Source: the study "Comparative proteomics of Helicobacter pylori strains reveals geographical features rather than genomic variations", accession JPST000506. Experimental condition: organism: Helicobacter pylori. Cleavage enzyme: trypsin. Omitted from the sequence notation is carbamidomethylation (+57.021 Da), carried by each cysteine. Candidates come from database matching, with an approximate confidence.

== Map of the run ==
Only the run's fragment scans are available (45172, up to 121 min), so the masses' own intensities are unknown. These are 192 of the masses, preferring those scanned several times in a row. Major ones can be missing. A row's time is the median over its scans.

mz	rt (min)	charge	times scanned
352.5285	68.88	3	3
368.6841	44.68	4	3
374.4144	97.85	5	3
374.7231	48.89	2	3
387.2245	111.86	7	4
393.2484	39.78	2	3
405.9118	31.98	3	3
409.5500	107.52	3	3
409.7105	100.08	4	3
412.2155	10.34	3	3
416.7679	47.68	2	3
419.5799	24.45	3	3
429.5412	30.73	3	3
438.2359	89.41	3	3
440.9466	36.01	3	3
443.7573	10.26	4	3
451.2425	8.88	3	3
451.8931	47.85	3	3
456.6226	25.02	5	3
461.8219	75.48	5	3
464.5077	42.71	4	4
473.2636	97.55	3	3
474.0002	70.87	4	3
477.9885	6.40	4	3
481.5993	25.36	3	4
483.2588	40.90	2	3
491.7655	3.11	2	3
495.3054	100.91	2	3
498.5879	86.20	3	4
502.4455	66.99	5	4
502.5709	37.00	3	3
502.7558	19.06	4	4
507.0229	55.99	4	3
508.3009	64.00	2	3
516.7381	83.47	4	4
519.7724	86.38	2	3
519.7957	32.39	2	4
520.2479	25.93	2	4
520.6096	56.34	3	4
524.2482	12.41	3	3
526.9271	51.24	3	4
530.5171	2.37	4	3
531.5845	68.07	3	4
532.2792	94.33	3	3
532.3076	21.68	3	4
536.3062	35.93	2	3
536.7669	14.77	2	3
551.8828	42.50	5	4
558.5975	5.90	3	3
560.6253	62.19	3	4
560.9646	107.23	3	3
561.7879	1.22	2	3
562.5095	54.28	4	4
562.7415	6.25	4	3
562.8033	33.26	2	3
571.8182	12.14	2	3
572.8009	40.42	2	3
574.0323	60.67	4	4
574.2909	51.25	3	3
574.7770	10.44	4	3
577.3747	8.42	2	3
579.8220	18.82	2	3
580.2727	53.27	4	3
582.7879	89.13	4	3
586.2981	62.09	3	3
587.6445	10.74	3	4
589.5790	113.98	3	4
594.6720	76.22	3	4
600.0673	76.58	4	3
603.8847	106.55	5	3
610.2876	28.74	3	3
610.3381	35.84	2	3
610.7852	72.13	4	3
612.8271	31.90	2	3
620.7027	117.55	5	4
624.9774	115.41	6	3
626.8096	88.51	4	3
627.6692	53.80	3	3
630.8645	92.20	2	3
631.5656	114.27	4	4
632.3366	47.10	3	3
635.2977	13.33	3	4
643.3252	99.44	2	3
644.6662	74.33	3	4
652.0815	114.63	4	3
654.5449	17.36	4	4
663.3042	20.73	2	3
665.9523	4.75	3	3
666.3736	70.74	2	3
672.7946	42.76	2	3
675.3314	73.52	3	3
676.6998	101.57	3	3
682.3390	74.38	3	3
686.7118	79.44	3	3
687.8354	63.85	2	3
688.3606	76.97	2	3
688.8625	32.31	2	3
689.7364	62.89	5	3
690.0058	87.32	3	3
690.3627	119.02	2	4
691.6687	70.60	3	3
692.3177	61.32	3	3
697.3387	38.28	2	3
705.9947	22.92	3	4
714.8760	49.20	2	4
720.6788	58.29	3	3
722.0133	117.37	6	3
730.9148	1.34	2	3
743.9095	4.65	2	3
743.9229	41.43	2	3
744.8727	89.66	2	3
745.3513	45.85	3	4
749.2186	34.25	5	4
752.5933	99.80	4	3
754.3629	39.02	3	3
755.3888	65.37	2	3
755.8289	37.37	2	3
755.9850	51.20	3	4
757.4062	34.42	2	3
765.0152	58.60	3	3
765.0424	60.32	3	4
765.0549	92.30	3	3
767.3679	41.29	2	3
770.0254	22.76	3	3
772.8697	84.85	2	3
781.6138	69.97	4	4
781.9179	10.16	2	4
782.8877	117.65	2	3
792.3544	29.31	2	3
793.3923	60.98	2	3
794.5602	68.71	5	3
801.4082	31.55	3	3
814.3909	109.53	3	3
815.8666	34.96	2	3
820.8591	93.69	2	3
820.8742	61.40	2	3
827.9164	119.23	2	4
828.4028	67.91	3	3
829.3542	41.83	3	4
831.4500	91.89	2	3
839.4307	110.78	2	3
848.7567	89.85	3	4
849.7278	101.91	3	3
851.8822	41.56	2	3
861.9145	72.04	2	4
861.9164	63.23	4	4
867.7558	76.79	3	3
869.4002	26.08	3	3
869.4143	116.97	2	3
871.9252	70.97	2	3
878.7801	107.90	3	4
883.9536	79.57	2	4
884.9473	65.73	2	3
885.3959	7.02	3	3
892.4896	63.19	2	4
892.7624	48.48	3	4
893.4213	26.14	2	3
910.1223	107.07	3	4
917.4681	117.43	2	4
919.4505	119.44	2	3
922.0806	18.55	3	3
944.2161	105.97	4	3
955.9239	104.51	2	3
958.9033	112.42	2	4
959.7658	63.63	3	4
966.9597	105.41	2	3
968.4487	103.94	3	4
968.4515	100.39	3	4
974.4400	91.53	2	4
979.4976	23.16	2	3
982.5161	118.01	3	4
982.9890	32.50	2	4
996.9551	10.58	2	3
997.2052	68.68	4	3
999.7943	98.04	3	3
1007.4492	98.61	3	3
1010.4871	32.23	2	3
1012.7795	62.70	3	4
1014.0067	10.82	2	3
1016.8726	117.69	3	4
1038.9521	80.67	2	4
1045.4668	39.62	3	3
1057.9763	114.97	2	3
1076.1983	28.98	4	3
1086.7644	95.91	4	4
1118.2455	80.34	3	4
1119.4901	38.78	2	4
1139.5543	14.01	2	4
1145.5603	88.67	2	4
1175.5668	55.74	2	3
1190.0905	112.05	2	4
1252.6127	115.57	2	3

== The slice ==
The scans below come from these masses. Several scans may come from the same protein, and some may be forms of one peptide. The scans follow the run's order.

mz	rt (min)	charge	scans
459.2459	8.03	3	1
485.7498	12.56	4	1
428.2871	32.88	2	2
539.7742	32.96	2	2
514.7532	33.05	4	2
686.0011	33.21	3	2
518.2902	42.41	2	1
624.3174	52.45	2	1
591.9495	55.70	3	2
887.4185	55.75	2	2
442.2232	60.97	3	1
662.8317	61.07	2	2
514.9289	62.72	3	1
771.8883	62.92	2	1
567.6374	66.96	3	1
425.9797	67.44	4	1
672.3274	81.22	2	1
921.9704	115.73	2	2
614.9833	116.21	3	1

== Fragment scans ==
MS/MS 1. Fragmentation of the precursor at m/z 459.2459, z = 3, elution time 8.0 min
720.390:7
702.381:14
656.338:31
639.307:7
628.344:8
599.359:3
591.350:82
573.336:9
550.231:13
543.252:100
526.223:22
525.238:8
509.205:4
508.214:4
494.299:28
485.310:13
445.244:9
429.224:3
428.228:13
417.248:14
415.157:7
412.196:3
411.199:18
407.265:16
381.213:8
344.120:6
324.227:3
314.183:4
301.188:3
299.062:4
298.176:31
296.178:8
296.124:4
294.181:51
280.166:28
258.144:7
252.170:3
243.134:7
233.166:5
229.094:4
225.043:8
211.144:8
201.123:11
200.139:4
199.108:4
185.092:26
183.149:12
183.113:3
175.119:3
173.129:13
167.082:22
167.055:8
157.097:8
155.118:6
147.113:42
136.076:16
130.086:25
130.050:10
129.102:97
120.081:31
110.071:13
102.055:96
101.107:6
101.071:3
Possible peptides:
1. KANNDLEPSLFK (confidence 0.99)
Ion assignments:
| m/z | ion |
|---|---|
| 101.11 | a1 |
| 102.06 | E immonium |
| 120.08 | F immonium |
| 129.10 | y1-18 |
| 130.09 | y1-17 |
| 147.11 | y1 |
| 157.10 | internal PS-28 |
| 167.08 | internal PS-18 |
| 173.13 | internal SL-28 |
| 183.11 | b2-17 |
| 185.09 | internal PS |
| 200.14 | b2 |
| 201.12 | internal SL |
| 229.09 | internal NN |
| 243.13 | internal LE |
| 280.17 | internal PSL-18 |
| 294.18 | y2 |
| 296.18 | y5^2+ |
| 298.18 | internal PSL |
| 314.18 | b3 |
| 344.12 | internal NND |
| 407.27 | y3 |
| 411.20 | b4-17 |
| 415.16 | internal ANND |
| 417.25 | y7^2+ |
| 428.23 | b4 |
| 445.24 | internal PSLF |
| 494.30 | y4 |
| 525.24 | b5-18 |
| 526.22 | b5-17 |
| 543.25 | b5 |
| 573.34 | y5-18 |
| 591.35 | y5 |
| 628.34 | a6 |
| 639.31 | b6-17 |
| 656.34 | b6 |
| 702.38 | y6-18 |
| 720.39 | y6 |

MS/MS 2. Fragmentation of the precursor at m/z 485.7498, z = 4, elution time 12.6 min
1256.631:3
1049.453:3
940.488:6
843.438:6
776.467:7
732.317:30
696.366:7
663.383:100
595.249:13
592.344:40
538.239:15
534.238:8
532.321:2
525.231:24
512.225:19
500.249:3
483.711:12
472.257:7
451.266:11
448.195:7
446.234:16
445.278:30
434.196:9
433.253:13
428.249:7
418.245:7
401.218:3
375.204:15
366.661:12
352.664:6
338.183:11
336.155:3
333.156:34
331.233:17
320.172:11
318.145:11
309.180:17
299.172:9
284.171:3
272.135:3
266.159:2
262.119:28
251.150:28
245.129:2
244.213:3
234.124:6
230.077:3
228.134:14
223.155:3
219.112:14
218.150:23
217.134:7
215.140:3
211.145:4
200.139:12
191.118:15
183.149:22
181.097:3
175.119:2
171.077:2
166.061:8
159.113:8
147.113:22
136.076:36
Possible peptides:
1. DREHGHYATPIAFNLAK (confidence 0.99)
Ion assignments:
| m/z | ion |
|---|---|
| 136.08 | Y immonium |
| 147.11 | y1 |
| 183.15 | internal PI-28 |
| 191.12 | internal AF-28 |
| 200.14 | y2-18 |
| 211.15 | internal PI |
| 218.15 | y2 |
| 219.11 | internal AF |
| 228.13 | internal NL |
| 234.12 | internal FN-28 |
| 262.12 | internal FN |
| 272.14 | b2 |
| 299.17 | internal NLA |
| 318.15 | internal YAT-18 |
| 331.23 | y3 |
| 333.16 | internal AFN |
| 336.16 | internal YAT |
| 366.66 | b6^2+ |
| 375.20 | internal FNL |
| 428.25 | y4-17 |
| 445.28 | y4 |
| 448.20 | b7^2+ |
| 483.71 | b8^2+ |
| 525.23 | b9-18^2+ |
| 534.24 | b9^2+ |
| 538.24 | b4 |
| 592.34 | y5 |
| 595.25 | b5 |
| 663.38 | y6 |
| 732.32 | b6 |
| 776.47 | y7 |
| 1049.45 | b9-18 |

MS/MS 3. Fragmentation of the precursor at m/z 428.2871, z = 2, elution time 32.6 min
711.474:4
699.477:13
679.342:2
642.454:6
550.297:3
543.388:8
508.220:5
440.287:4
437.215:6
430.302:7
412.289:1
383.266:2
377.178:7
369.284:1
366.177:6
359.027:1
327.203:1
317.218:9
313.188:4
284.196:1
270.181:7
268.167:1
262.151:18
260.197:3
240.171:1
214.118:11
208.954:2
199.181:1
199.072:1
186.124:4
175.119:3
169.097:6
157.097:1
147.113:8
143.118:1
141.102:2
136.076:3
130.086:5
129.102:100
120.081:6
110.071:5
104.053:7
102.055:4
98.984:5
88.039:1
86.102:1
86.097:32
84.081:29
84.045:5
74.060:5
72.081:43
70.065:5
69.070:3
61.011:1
Possible peptides:
1. KSPLVIAK (confidence 0.30)
Ion assignments:
| m/z | ion |
|---|---|
| 70.07 | P immonium |
| 72.08 | V immonium |
| 84.08 | K-17 immonium |
| 86.10 | L/I immonium |
| 129.10 | y1-18 |
| 130.09 | y1-17 |
| 147.11 | y1 |
| 284.20 | internal VIA |
| 313.19 | b3 |
| 412.29 | y4-18 |
| 430.30 | y4 |
| 543.39 | y5 |
Probable co-eluting peptide: DIHALEVMDSR [z=3] - y1 175.12, y2 262.15, b3 366.18, y3 377.18, b4 437.22, y4 508.22, b5 550.30, b6 679.34

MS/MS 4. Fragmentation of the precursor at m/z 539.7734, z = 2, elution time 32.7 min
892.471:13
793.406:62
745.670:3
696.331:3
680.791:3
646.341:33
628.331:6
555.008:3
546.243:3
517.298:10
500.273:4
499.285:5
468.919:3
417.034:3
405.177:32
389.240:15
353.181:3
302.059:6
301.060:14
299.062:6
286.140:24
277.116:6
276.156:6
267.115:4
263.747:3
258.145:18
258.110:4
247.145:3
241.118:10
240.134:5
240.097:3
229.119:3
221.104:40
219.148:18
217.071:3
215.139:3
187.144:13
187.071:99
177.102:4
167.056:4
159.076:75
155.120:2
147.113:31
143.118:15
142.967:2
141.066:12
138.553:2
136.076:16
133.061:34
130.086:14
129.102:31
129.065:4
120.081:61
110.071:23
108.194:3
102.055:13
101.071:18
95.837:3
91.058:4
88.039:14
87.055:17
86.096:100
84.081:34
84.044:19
Possible peptides:
1. DAVFEQLEK (confidence 0.99)
Ion assignments:
| m/z | ion |
|---|---|
| 84.04 | E-18 immonium |
| 84.08 | K-17 immonium |
| 86.10 | L/I immonium |
| 88.04 | a1 |
| 101.07 | Q immonium |
| 102.06 | E immonium |
| 120.08 | F immonium |
| 129.10 | y1-18 |
| 130.09 | y1-17 |
| 147.11 | y1 |
| 159.08 | a2 |
| 187.07 | b2 |
| 219.15 | internal VF-28 |
| 240.10 | internal EQ-18 |
| 247.15 | internal VF |
| 258.11 | internal EQ |
| 258.15 | a3 |
| 276.16 | y2 |
| 277.12 | internal FE |
| 286.14 | b3 |
| 389.24 | y3 |
| 405.18 | internal FEQ |
| 499.29 | y4-18 |
| 500.27 | y4-17 |
| 517.30 | y4 |
| 628.33 | y5-18 |
| 646.34 | y5 |
| 793.41 | y6 |
| 892.47 | y7 |

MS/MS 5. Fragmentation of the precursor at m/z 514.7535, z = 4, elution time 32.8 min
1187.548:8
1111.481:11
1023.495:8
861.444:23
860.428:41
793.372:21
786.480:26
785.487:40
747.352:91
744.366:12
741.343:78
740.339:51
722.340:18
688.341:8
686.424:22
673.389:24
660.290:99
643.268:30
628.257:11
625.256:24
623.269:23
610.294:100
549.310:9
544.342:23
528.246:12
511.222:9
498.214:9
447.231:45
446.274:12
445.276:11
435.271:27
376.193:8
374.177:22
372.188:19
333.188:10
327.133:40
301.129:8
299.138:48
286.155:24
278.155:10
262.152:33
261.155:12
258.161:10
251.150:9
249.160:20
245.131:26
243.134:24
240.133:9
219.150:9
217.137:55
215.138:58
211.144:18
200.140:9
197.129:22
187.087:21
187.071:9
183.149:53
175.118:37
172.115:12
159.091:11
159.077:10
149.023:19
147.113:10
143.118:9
Possible peptides:
1. KQDSSNPIYYIHYANSR (confidence 0.99)
Ion assignments:
| m/z | ion |
|---|---|
| 175.12 | y1 |
| 240.13 | b2-17 |
| 262.15 | y2 |
| 372.19 | b3 |
| 374.18 | y6^2+ |
| 376.19 | y3 |
| 447.23 | y4 |
| 528.25 | b5-18 |
| 610.29 | y5 |
| 643.27 | b6-17 |
| 660.29 | b6 |
| 747.35 | y6 |
| 860.43 | y7 |
| 1023.50 | y8 |

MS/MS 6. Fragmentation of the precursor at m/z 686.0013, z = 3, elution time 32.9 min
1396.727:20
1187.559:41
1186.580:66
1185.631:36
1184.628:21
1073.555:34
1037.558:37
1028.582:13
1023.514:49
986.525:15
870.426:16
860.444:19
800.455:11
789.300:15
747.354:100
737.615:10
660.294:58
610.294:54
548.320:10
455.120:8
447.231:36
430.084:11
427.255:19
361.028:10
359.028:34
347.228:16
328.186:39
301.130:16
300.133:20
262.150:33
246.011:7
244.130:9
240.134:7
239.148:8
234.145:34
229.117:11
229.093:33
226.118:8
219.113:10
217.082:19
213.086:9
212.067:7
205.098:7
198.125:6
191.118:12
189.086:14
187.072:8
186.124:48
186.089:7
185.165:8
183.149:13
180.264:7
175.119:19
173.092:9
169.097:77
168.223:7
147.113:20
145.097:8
The same neutral mass as scan 5, at another charge and at about the same time. The peaks in common include scan 5's b6, y1, y2, y4, y5, y6, y7 and y8.
Possible peptides:
1. KQDSSNPIYYIHYANSR (confidence 0.99)
Ion assignments:
| m/z | ion |
|---|---|
| 175.12 | y1 |
| 239.15 | b2-18 |
| 240.13 | b2-17 |
| 262.15 | y2 |
| 447.23 | y4 |
| 610.29 | y5 |
| 660.29 | b6 |
| 747.35 | y6 |
| 860.44 | y7 |
| 870.43 | b8 |
| 1023.51 | y8 |
| 1186.58 | y9 |
| 1396.73 | y11 |

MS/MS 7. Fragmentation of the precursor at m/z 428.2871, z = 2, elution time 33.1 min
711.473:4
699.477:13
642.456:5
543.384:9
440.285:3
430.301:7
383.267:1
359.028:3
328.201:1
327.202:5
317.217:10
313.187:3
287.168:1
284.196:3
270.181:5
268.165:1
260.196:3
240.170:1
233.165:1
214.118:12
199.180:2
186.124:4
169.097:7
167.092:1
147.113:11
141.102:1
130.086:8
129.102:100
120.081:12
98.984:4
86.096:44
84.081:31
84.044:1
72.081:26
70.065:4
Possible peptides:
1. KSPLVIAK (confidence 0.40)
Ion assignments:
| m/z | ion |
|---|---|
| 70.07 | P immonium |
| 72.08 | V immonium |
| 84.08 | K-17 immonium |
| 86.10 | L/I immonium |
| 129.10 | y1-18 |
| 130.09 | y1-17 |
| 147.11 | y1 |
| 284.20 | internal VIA |
| 313.19 | b3 |
| 430.30 | y4 |
| 543.38 | y5 |

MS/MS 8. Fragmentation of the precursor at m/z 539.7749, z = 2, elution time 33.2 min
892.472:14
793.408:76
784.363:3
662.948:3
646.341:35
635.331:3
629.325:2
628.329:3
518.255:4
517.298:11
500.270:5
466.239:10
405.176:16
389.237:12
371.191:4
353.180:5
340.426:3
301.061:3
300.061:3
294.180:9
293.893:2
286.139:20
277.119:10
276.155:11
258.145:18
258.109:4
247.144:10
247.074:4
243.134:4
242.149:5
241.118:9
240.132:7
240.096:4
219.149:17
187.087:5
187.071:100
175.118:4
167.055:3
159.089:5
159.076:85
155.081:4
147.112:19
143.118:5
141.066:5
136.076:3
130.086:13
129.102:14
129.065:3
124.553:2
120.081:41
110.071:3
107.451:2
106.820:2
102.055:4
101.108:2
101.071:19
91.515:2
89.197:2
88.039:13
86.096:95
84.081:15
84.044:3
The same precursor as scan 4. The peaks in common include scan 4's b3, y1, y2, y3, y4, y5, y6 and y7.
Possible peptides:
1. DAVFEQLEK (confidence 0.99)
Ion assignments:
| m/z | ion |
|---|---|
| 84.04 | E-18 immonium |
| 84.08 | K-17 immonium |
| 86.10 | L/I immonium |
| 88.04 | a1 |
| 101.07 | Q immonium |
| 101.11 | K immonium |
| 102.06 | E immonium |
| 120.08 | F immonium |
| 129.10 | y1-18 |
| 130.09 | y1-17 |
| 147.11 | y1 |
| 159.08 | a2 |
| 187.07 | b2 |
| 219.15 | internal VF-28 |
| 240.10 | internal EQ-18 |
| 242.15 | internal QL |
| 243.13 | internal LE |
| 247.14 | internal VF |
| 258.11 | internal EQ |
| 258.15 | a3 |
| 276.16 | y2 |
| 277.12 | internal FE |
| 286.14 | b3 |
| 353.18 | internal EQL-18 |
| 371.19 | internal EQL |
| 389.24 | y3 |
| 405.18 | internal FEQ |
| 500.27 | y4-17 |
| 517.30 | y4 |
| 628.33 | y5-18 |
| 646.34 | y5 |
| 793.41 | y6 |
| 892.47 | y7 |

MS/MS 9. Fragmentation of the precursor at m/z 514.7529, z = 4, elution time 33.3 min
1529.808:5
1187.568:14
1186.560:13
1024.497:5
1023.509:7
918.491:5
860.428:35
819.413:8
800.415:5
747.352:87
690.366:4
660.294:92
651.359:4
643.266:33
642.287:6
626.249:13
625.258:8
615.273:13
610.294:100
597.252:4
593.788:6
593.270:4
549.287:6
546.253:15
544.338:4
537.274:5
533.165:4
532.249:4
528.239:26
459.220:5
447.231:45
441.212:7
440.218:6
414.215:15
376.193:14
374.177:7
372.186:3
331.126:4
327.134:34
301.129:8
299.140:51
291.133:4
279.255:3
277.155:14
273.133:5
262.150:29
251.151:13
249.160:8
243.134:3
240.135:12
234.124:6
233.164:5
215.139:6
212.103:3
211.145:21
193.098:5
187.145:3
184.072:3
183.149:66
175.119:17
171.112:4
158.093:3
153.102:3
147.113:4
The same neutral mass as scan 6, in a different charge state and at about the same time. The peaks in common include scan 6's y1, y2, y4, y5, y6, y7, y8 and y9.
Possible peptides:
1. KQDSSNPIYYIHYANSR (confidence 0.99)
Ion assignments:
| m/z | ion |
|---|---|
| 158.09 | y1-17 |
| 175.12 | y1 |
| 183.15 | internal PI-28 |
| 211.15 | internal PI |
| 212.10 | internal NP |
| 240.14 | b2-17 |
| 249.16 | internal IY-28 |
| 251.15 | internal IH |
| 262.15 | y2 |
| 273.13 | internal HY-28 |
| 277.16 | internal IY |
| 299.14 | internal YY-28 |
| 301.13 | internal HY |
| 327.13 | internal YY |
| 331.13 | internal QDS |
| 372.19 | b3 |
| 374.18 | y6^2+ |
| 376.19 | y3 |
| 414.22 | internal YIH |
| 440.22 | internal IYY |
| 441.21 | b4-18 |
| 447.23 | y4 |
| 459.22 | b4 |
| 528.24 | b5-18 |
| 537.27 | internal PIYY |
| 546.25 | b5 |
| 593.27 | y5-17 |
| 593.79 | y9^2+ |
| 610.29 | y5 |
| 642.29 | b6-18 |
| 643.27 | b6-17 |
| 660.29 | b6 |
| 747.35 | y6 |
| 860.43 | y7 |
| 1023.51 | y8 |
| 1186.56 | y9 |
| 1187.57 | y9 M+1 |

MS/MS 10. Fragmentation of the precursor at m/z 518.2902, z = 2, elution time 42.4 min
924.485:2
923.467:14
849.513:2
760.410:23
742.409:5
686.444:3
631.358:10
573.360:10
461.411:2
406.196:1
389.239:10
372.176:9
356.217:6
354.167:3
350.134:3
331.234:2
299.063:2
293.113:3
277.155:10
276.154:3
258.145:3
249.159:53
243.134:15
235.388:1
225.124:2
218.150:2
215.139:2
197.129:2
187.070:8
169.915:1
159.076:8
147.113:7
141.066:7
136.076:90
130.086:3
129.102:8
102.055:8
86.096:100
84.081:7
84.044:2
Possible peptides:
1. GEYIIEIAK (confidence 0.99)
Ion assignments:
| m/z | ion |
|---|---|
| 84.04 | E-18 immonium |
| 84.08 | K-17 immonium |
| 86.10 | L/I immonium |
| 102.06 | E immonium |
| 129.10 | y1-18 |
| 130.09 | y1-17 |
| 136.08 | Y immonium |
| 147.11 | y1 |
| 159.08 | a2 |
| 187.07 | b2 |
| 215.14 | internal IE-28 |
| 218.15 | y2 |
| 225.12 | internal IE-18 |
| 243.13 | internal IE |
| 293.11 | internal EY |
| 331.23 | y3 |
| 350.13 | b3 |
| 356.22 | internal IIE |
| 573.36 | y5 |
| 686.44 | y6 |
| 849.51 | y7 |
Probable co-eluting peptide: LYELELEK [z=2] - y2 276.15, b2 277.16, y3 389.24, b3 406.20, y6 760.41, y7 923.47

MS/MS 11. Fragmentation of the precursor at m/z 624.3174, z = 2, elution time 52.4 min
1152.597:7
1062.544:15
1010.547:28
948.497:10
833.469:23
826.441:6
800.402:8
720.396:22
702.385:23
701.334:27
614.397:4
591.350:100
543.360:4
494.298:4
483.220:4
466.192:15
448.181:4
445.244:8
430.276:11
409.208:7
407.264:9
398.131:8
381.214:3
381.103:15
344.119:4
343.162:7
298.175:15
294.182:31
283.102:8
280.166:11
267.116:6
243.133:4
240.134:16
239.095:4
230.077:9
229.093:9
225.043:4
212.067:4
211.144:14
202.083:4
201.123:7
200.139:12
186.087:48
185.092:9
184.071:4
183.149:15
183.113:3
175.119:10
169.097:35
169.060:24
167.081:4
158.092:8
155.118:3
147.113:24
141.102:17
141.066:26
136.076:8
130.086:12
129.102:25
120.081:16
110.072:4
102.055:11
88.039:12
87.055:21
Against scan 1, the neutral mass is about 128.10 Da lighter. The peaks in common include that scan's y1, y2, y3, y4, y5 and y6. Shifted by that mass: that scan's b3 to 186.09 (b2 here).
Possible peptides:
1. ANNDLEPSLFK (confidence 0.99)
Ion assignments:
| m/z | ion |
|---|---|
| 87.06 | N immonium |
| 88.04 | D immonium |
| 102.06 | E immonium |
| 120.08 | F immonium |
| 129.10 | y1-18 |
| 130.09 | y1-17 |
| 147.11 | y1 |
| 158.09 | a2 |
| 167.08 | internal PS-18 |
| 169.06 | b2-17 |
| 183.11 | internal SL-18 |
| 185.09 | internal PS |
| 186.09 | b2 |
| 201.12 | internal SL |
| 202.08 | internal ND-28 |
| 229.09 | internal NN |
| 230.08 | internal ND |
| 243.13 | internal LE |
| 280.17 | internal PSL-18 |
| 283.10 | b3-17 |
| 294.18 | y2 |
| 298.18 | internal PSL |
| 343.16 | internal NDL |
| 344.12 | internal NND |
| 398.13 | b4-17 |
| 407.26 | y3 |
| 445.24 | internal PSLF |
| 494.30 | y4 |
| 591.35 | y5 |
| 702.39 | y6-18 |
| 720.40 | y6 |
| 833.47 | y7 |
| 948.50 | y8 |
| 1062.54 | y9 |

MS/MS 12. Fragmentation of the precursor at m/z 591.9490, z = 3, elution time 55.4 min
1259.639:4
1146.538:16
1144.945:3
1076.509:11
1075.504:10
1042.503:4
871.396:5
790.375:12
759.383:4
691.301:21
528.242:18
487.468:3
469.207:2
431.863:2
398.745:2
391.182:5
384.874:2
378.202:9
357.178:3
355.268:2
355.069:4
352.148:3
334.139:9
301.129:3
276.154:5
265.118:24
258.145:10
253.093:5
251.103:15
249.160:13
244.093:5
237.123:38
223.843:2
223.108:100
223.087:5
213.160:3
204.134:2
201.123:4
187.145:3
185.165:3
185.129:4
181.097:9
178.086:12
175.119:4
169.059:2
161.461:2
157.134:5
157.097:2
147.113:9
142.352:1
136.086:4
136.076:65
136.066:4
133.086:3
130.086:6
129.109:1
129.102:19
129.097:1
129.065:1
Possible peptides:
1. SYTYLAGDIVYHDEK (confidence 0.99)
Ion assignments:
| m/z | ion |
|---|---|
| 129.07 | internal AG |
| 129.10 | y1-18 |
| 130.09 | y1-17 |
| 136.08 | Y immonium |
| 147.11 | y1 |
| 157.13 | internal LA-28 |
| 185.13 | internal LA |
| 185.17 | internal IV-28 |
| 213.16 | internal IV |
| 223.11 | a2 |
| 237.12 | internal YT-28 |
| 244.09 | internal AGD |
| 251.10 | b2 |
| 253.09 | internal HD |
| 258.15 | y2-18 |
| 265.12 | internal YT |
| 276.15 | y2 |
| 301.13 | internal YH |
| 334.14 | b3-18 |
| 352.15 | b3 |
| 357.18 | internal LAGD |
| 378.20 | internal TYL |
| 391.18 | y3 |
| 528.24 | y4 |
| 691.30 | y5 |
| 790.38 | y6 |
| 871.40 | b8 |
| 1075.50 | y9 |
| 1076.51 | y9 M+1 |
| 1146.54 | y10 |
| 1259.64 | y11 |

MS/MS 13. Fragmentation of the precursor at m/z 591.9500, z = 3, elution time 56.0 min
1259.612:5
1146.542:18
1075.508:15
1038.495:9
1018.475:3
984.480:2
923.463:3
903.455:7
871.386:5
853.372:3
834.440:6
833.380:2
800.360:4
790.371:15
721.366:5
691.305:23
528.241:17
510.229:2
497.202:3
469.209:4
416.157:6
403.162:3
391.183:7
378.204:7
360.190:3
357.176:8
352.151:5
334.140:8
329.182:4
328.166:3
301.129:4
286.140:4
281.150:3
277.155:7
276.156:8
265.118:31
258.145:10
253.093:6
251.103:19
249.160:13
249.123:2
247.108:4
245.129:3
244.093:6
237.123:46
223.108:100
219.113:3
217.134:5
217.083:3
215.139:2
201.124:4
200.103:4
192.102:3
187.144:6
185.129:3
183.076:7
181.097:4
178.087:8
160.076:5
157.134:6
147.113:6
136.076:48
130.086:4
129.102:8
The same precursor as scan 12. Shared peaks include scan 12's y2, y3, y4, y5, y6, y9, y10 and y11.
Possible peptides:
1. SYTYLAGDIVYHDEK (confidence 0.99)
Ion assignments:
| m/z | ion |
|---|---|
| 129.10 | y1-18 |
| 130.09 | y1-17 |
| 136.08 | Y immonium |
| 147.11 | y1 |
| 157.13 | internal LA-28 |
| 185.13 | internal LA |
| 223.11 | a2 |
| 237.12 | internal YT-28 |
| 244.09 | internal AGD |
| 247.11 | internal YT-18 |
| 249.16 | internal YL-28 |
| 251.10 | b2 |
| 253.09 | internal HD |
| 258.15 | y2-18 |
| 265.12 | internal YT |
| 276.16 | y2 |
| 277.16 | internal YL |
| 286.14 | internal GDI |
| 301.13 | internal YH |
| 334.14 | b3-18 |
| 352.15 | b3 |
| 357.18 | internal LAGD |
| 360.19 | internal TYL-18 |
| 378.20 | internal TYL |
| 391.18 | y3 |
| 416.16 | internal YHD |
| 497.20 | b4-18 |
| 510.23 | y4-18 |
| 528.24 | y4 |
| 691.31 | y5 |
| 790.37 | y6 |
| 853.37 | b8-18 |
| 871.39 | b8 |
| 903.46 | y7 |
| 984.48 | b9 |
| 1018.48 | y8 |
| 1075.51 | y9 |
| 1146.54 | y10 |
| 1259.61 | y11 |

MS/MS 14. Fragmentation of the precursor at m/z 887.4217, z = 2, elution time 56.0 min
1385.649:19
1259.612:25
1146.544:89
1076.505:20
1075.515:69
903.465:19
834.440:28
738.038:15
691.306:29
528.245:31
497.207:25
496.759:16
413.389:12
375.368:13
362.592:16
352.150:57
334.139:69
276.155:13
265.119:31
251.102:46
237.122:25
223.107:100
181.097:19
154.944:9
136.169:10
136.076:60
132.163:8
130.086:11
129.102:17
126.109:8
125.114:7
Same neutral mass as scan 13, in a different charge state and at about the same time. Recurring here: scan 13's b3, y2, y4, y5, y7, y9, y10 and y11.
Possible peptides:
1. SYTYLAGDIVYHDEK (confidence 0.99)
Ion assignments:
| m/z | ion |
|---|---|
| 129.10 | y1-18 |
| 130.09 | y1-17 |
| 136.08 | Y immonium |
| 223.11 | a2 |
| 237.12 | internal YT-28 |
| 251.10 | b2 |
| 265.12 | internal YT |
| 276.16 | y2 |
| 334.14 | b3-18 |
| 352.15 | b3 |
| 497.21 | b4-18 |
| 528.25 | y4 |
| 691.31 | y5 |
| 903.47 | y7 |
| 1075.52 | y9 |
| 1146.54 | y10 |
| 1259.61 | y11 |

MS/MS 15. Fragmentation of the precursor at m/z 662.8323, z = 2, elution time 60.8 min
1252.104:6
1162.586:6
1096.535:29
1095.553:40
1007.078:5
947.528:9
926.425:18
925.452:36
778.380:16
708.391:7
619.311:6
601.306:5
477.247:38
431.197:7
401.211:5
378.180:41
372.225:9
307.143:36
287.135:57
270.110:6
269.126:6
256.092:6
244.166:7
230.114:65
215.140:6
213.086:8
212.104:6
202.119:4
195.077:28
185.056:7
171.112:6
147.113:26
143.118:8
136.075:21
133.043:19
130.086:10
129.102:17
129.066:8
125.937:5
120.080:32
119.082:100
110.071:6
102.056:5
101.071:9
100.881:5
Possible peptides:
1. TQGLFDSVVACK (confidence 0.99)
Ion assignments:
| m/z | ion |
|---|---|
| 101.07 | Q immonium |
| 120.08 | F immonium |
| 129.10 | y1-18 |
| 130.09 | y1-17 |
| 133.04 | C(cam) immonium |
| 143.12 | internal GL-28 |
| 147.11 | y1 |
| 171.11 | internal GL |
| 202.12 | a2 |
| 212.10 | b2-18 |
| 213.09 | b2-17 |
| 230.11 | b2 |
| 269.13 | b3-18 |
| 270.11 | b3-17 |
| 287.14 | b3 |
| 307.14 | y2 |
| 378.18 | y3 |
| 477.25 | y4 |
| 778.38 | y7 |
| 925.45 | y8 |
| 1095.55 | y10 |

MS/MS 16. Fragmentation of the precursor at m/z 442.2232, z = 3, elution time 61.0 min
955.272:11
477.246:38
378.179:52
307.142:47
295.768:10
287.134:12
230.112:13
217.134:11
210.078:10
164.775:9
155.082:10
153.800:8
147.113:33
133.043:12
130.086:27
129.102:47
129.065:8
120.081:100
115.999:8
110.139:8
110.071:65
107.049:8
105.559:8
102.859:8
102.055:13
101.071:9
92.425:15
Same neutral mass as scan 15, in a different charge state and at about the same time. Recurring here: that scan's b2, b3, y1, y2, y3 and y4.
Possible peptides:
1. TQGLFDSVVACK (confidence 0.99)
Ion assignments:
| m/z | ion |
|---|---|
| 101.07 | Q immonium |
| 120.08 | F immonium |
| 129.10 | y1-18 |
| 130.09 | y1-17 |
| 133.04 | C(cam) immonium |
| 147.11 | y1 |
| 230.11 | b2 |
| 287.13 | b3 |
| 307.14 | y2 |
| 378.18 | y3 |
| 477.25 | y4 |

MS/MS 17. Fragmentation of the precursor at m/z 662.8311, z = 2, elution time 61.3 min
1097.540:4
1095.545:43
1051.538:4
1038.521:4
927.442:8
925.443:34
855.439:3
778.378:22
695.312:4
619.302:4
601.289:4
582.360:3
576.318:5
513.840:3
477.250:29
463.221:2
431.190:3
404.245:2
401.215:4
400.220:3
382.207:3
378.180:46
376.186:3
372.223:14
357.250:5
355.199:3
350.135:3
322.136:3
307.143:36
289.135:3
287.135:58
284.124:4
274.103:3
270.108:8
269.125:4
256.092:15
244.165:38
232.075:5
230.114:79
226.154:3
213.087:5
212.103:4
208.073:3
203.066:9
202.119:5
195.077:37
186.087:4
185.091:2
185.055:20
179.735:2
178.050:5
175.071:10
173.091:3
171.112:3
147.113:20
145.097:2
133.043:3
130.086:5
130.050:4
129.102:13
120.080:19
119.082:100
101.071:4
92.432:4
Same neutral mass as scan 16, in a different charge state and at about the same time. Recurring here: that scan's b2, b3, y1, y2, y3 and y4.
Possible peptides:
1. TQGLFDSVVACK (confidence 0.99)
Ion assignments:
| m/z | ion |
|---|---|
| 101.07 | Q immonium |
| 120.08 | F immonium |
| 129.10 | y1-18 |
| 130.09 | y1-17 |
| 133.04 | C(cam) immonium |
| 147.11 | y1 |
| 171.11 | internal GL |
| 175.07 | internal DS-28 |
| 185.06 | internal DS-18 |
| 186.09 | internal QG |
| 202.12 | a2 |
| 203.07 | internal DS |
| 212.10 | b2-18 |
| 213.09 | b2-17 |
| 230.11 | b2 |
| 232.08 | internal AC |
| 269.13 | b3-18 |
| 270.11 | b3-17 |
| 287.14 | b3 |
| 289.14 | y2-18 |
| 307.14 | y2 |
| 350.14 | internal FDS |
| 372.22 | a4 |
| 376.19 | internal LFD |
| 378.18 | y3 |
| 382.21 | b4-18 |
| 400.22 | b4 |
| 463.22 | y8^2+ |
| 477.25 | y4 |
| 576.32 | y5 |
| 778.38 | y7 |
| 925.44 | y8 |
| 1038.52 | y9 |
| 1095.55 | y10 |

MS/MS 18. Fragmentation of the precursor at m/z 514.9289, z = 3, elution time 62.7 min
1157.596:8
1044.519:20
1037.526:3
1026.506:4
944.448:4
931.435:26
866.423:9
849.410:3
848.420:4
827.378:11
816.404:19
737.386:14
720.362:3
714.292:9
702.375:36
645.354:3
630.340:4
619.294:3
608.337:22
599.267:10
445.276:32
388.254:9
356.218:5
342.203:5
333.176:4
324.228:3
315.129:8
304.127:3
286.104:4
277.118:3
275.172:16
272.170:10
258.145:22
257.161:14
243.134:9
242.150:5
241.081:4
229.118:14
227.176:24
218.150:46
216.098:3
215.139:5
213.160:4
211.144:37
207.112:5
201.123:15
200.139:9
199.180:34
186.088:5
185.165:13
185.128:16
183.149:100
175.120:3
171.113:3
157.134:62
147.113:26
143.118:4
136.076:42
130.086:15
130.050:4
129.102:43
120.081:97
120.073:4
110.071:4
Possible peptides:
1. IIESSFEEYGLQK (confidence 0.99)
Ion assignments:
| m/z | ion |
|---|---|
| 120.08 | F immonium |
| 129.10 | y1-18 |
| 130.09 | y1-17 |
| 136.08 | Y immonium |
| 147.11 | y1 |
| 199.18 | a2 |
| 227.18 | b2 |
| 257.16 | y2-18 |
| 258.15 | y2-17 |
| 275.17 | y2 |
| 356.22 | b3 |
| 388.25 | y3 |
| 445.28 | y4 |
| 608.34 | y5 |
| 720.36 | y6-17 |
| 737.39 | y6 |
| 848.42 | y7-18 |
| 866.42 | y7 |

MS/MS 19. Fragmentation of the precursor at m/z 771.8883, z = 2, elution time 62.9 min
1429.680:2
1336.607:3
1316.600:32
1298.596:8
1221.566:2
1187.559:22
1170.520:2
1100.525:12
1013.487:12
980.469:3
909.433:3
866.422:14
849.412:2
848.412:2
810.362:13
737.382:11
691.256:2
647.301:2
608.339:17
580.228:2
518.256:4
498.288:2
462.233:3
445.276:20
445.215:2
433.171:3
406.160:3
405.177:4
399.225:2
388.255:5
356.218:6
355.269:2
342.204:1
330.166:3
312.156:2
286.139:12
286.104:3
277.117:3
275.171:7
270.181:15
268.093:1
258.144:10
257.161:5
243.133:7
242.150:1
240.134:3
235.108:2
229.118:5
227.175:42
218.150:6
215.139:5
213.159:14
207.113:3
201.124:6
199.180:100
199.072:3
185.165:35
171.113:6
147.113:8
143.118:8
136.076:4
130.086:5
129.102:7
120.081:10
The same neutral mass as scan 18, at another charge and at about the same time. Shared peaks include scan 18's b3, y1, y2, y3, y4, y5, y6 and y7.
Possible peptides:
1. IIESSFEEYGLQK (confidence 0.99)
Ion assignments:
| m/z | ion |
|---|---|
| 120.08 | F immonium |
| 129.10 | y1-18 |
| 130.09 | y1-17 |
| 136.08 | Y immonium |
| 143.12 | internal GL-28 |
| 147.11 | y1 |
| 171.11 | internal GL |
| 199.18 | a2 |
| 207.11 | internal SF-28 |
| 215.14 | internal IE-28 |
| 227.18 | b2 |
| 235.11 | internal SF |
| 242.15 | internal LQ |
| 243.13 | internal IE |
| 257.16 | y2-18 |
| 258.14 | y2-17 |
| 275.17 | y2 |
| 277.12 | internal FE |
| 312.16 | internal IES-18 |
| 330.17 | internal IES |
| 356.22 | b3 |
| 388.26 | y3 |
| 406.16 | internal FEE |
| 445.28 | y4 |
| 462.23 | internal YGLQ |
| 608.34 | y5 |
| 737.38 | y6 |
| 848.41 | y7-18 |
| 849.41 | y7-18 M+1 |
| 866.42 | y7 |
| 1013.49 | y8 |
| 1100.53 | y9 |
| 1187.56 | y10 |
| 1298.60 | y11-18 |
| 1316.60 | y11 |
| 1429.68 | y12 |

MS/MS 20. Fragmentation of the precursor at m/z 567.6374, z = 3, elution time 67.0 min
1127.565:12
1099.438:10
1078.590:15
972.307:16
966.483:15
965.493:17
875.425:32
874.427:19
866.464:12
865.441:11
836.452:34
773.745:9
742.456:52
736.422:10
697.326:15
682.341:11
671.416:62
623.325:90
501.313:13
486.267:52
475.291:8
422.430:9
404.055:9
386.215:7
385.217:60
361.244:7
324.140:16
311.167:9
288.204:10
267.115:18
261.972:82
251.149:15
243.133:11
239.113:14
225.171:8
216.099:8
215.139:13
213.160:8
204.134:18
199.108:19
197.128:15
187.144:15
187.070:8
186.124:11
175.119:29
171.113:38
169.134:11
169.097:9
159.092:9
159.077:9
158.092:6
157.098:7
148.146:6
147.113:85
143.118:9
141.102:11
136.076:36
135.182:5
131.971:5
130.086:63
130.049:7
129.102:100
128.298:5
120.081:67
Possible peptides:
1. RLDTHLEFDVNTLK (confidence 0.99)
Ion assignments:
| m/z | ion |
|---|---|
| 120.08 | F immonium |
| 129.10 | y1-18 |
| 130.09 | y1-17 |
| 147.11 | y1 |
| 361.24 | y3 |
| 385.22 | b3 |
| 475.29 | y4 |
| 486.27 | b4 |
| 623.33 | b5 |
| 736.42 | b6 |
| 836.45 | y7 |
| 865.44 | b7 |
| 965.49 | y8 |
| 1078.59 | y9 |
| 1127.57 | b9 |

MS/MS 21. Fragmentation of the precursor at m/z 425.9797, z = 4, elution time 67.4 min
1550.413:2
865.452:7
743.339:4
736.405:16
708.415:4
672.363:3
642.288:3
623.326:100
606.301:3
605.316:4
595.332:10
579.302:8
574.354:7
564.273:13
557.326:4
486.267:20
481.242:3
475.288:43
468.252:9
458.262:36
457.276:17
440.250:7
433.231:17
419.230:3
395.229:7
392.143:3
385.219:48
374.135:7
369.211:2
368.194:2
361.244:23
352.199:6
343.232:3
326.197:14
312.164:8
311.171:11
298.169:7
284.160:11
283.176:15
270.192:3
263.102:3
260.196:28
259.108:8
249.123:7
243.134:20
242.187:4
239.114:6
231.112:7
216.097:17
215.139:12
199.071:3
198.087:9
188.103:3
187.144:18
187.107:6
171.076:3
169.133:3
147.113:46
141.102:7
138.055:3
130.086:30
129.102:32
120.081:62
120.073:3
The same neutral mass as scan 20, in a different charge state and at about the same time. Shared peaks include that scan's b3, b4, b5, b6, b7, y1, y3 and y4.
Possible peptides:
1. RLDTHLEFDVNTLK (confidence 0.99)
Ion assignments:
| m/z | ion |
|---|---|
| 120.08 | F immonium |
| 129.10 | y1-18 |
| 130.09 | y1-17 |
| 147.11 | y1 |
| 187.14 | internal TL-28 |
| 188.10 | internal NT-28 |
| 198.09 | internal NT-18 |
| 215.14 | internal TL |
| 216.10 | internal NT |
| 239.11 | internal TH |
| 242.19 | y2-18 |
| 243.13 | internal LE |
| 260.20 | y2 |
| 263.10 | internal FD |
| 270.19 | b2 |
| 312.16 | b5^2+ |
| 343.23 | y3-18 |
| 352.20 | internal THL |
| 361.24 | y3 |
| 368.19 | b3-17 |
| 374.14 | internal EFD-18 |
| 385.22 | b3 |
| 392.14 | internal EFD |
| 433.23 | b7^2+ |
| 457.28 | y4-18 |
| 458.26 | y4-17 |
| 468.25 | b4-18 |
| 475.29 | y4 |
| 481.24 | b12^3+ |
| 486.27 | b4 |
| 557.33 | y5-17 |
| 564.27 | b9^2+ |
| 574.35 | y5 |
| 595.33 | a5 |
| 605.32 | b5-18 |
| 606.30 | b5-17 |
| 623.33 | b5 |
| 672.36 | y6-17 |
| 708.42 | a6 |
| 736.41 | b6 |
| 865.45 | b7 |

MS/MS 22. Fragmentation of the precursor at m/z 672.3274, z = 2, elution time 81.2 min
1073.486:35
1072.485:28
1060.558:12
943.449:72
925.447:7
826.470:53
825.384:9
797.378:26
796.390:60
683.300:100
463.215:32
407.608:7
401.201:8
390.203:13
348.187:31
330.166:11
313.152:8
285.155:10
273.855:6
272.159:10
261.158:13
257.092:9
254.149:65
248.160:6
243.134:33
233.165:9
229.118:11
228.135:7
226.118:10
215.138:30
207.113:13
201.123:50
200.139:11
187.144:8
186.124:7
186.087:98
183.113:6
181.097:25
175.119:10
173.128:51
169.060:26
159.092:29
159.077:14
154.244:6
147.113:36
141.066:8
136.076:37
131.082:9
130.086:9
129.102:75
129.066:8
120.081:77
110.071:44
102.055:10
Possible peptides:
1. ASLEFLGYDSNK (confidence 0.99)
Ion assignments:
| m/z | ion |
|---|---|
| 102.06 | E immonium |
| 120.08 | F immonium |
| 129.10 | y1-18 |
| 130.09 | y1-17 |
| 131.08 | a2 |
| 136.08 | Y immonium |
| 141.07 | b2-18 |
| 147.11 | y1 |
| 159.08 | b2 |
| 173.13 | internal SL-28 |
| 183.11 | internal SL-18 |
| 201.12 | internal SL |
| 215.14 | internal LE-28 |
| 243.13 | internal LE |
| 254.15 | b3-18 |
| 261.16 | y2 |
| 272.16 | b3 |
| 330.17 | internal SLE |
| 348.19 | y3 |
| 390.20 | internal LEF |
| 401.20 | b4 |
| 463.22 | y4 |
| 683.30 | y6 |
| 796.39 | y7 |
| 925.45 | y8-18 |
| 943.45 | y8 |
| 1072.49 | y9 |
| 1073.49 | y9 M+1 |

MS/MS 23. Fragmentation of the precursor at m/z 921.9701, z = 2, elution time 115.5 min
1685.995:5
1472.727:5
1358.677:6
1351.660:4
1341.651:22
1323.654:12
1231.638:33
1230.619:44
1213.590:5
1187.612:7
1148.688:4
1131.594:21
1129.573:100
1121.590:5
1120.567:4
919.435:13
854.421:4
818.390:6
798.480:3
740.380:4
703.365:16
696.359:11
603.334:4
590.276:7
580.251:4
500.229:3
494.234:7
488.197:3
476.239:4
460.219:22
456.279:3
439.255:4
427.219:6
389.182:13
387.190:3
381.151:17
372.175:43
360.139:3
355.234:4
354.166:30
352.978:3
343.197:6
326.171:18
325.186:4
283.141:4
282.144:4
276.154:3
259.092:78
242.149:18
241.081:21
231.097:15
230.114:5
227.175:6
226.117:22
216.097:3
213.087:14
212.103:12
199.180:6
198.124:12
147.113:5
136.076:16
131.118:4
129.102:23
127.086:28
Possible peptides:
1. EEILQTPLTN(deam)LNAEEK (confidence 0.99)
Ion assignments:
| m/z | ion |
|---|---|
| 129.10 | y1-18 |
| 147.11 | y1 |
| 199.18 | internal IL-28 |
| 212.10 | internal QT-18 |
| 227.18 | internal IL |
| 230.11 | internal QT |
| 231.10 | a2 |
| 241.08 | b2-18 |
| 242.15 | internal LQ |
| 259.09 | b2 |
| 276.15 | y2 |
| 325.19 | internal LQT-18 |
| 343.20 | internal LQT |
| 354.17 | b3-18 |
| 355.23 | internal ILQ |
| 372.18 | b3 |
| 387.19 | y3-18 |
| 427.22 | internal PLTN(deam) |
| 456.28 | internal ILQT |
| 460.22 | y8^2+ |
| 476.24 | y4 |
| 590.28 | y5 |
| 696.36 | b6-18 |
| 703.37 | y6 |
| 818.39 | y7 |
| 919.44 | y8 |
| 1129.57 | y10 |
| 1213.59 | y11-17 |
| 1230.62 | y11 |
| 1341.65 | y12-17 |
| 1358.68 | y12 |

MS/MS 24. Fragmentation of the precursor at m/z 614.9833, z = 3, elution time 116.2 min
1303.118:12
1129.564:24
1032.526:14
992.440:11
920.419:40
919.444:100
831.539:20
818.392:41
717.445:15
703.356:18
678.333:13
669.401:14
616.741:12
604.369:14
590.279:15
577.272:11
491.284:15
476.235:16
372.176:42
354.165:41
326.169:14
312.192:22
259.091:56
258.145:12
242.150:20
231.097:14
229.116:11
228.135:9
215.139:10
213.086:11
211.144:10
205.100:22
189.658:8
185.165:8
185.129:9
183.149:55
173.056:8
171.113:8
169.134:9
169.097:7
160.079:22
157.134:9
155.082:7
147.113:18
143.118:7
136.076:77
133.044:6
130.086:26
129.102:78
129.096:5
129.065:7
The same neutral mass as scan 23, in a different charge state. The peaks in common include scan 23's b3, y1, y4, y5, y6, y7, y8 and y10.
Possible peptides:
1. EEILQTPLTN(deam)LNAEEK (confidence 0.99)
Ion assignments:
| m/z | ion |
|---|---|
| 129.10 | y1-18 |
| 130.09 | y1-17 |
| 147.11 | y1 |
| 183.15 | internal PL-28 |
| 211.14 | internal PL |
| 215.14 | internal LT |
| 228.14 | internal LN |
| 229.12 | internal N(deam)L |
| 231.10 | a2 |
| 242.15 | internal LQ |
| 258.15 | y2-18 |
| 259.09 | b2 |
| 312.19 | internal TPL |
| 354.17 | b3-18 |
| 372.18 | b3 |
| 476.24 | y4 |
| 590.28 | y5 |
| 703.36 | y6 |
| 818.39 | y7 |
| 919.44 | y8 |
| 1032.53 | y9 |
| 1129.56 | y10 |

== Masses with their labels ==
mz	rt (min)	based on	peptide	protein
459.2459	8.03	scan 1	KANNDLEPSLFK	a variant or close relative of argS
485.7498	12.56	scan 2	DREHGHYATPIAFNLAK	argS
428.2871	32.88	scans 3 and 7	KSPLVIAK (only a guess)	a variant or close relative of argS, if the peptide is right
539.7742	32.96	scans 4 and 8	DAVFEQLEK	argS
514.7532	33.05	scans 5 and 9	KQDSSNPIYYIHYANSR	argS
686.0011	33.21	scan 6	KQDSSNPIYYIHYANSR	argS
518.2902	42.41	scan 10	GEYIIEIAK	argS
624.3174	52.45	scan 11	ANNDLEPSLFK	a variant or close relative of argS
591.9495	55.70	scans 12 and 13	SYTYLAGDIVYHDEK	argS
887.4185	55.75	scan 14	SYTYLAGDIVYHDEK	argS
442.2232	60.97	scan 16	TQGLFDSVVACK	argS
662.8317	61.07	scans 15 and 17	TQGLFDSVVACK	argS
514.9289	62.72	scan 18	IIESSFEEYGLQK	a variant or close relative of argS
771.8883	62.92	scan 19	IIESSFEEYGLQK	a variant or close relative of argS
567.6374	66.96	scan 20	RLDTHLEFDVNTLK	argS
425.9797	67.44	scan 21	RLDTHLEFDVNTLK	argS
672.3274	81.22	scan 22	ASLEFLGYDSNK	argS
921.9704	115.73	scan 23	EEILQTPLTN(deam)LNAEEK	a variant or close relative of argS
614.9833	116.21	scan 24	EEILQTPLTN(deam)LNAEEK	a variant or close relative of argS

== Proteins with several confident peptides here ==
- Scans 1, 2, 4, 5, 6, 8, 9, 10, 11, 12, 13, 14, 15, 16, 17, 18, 19, 20, 21, 22, 23 and 24: 12 peptides of Arginine--tRNA ligase (argS, P56128) or of its close relatives. Scans 3 and 7 may belong here too.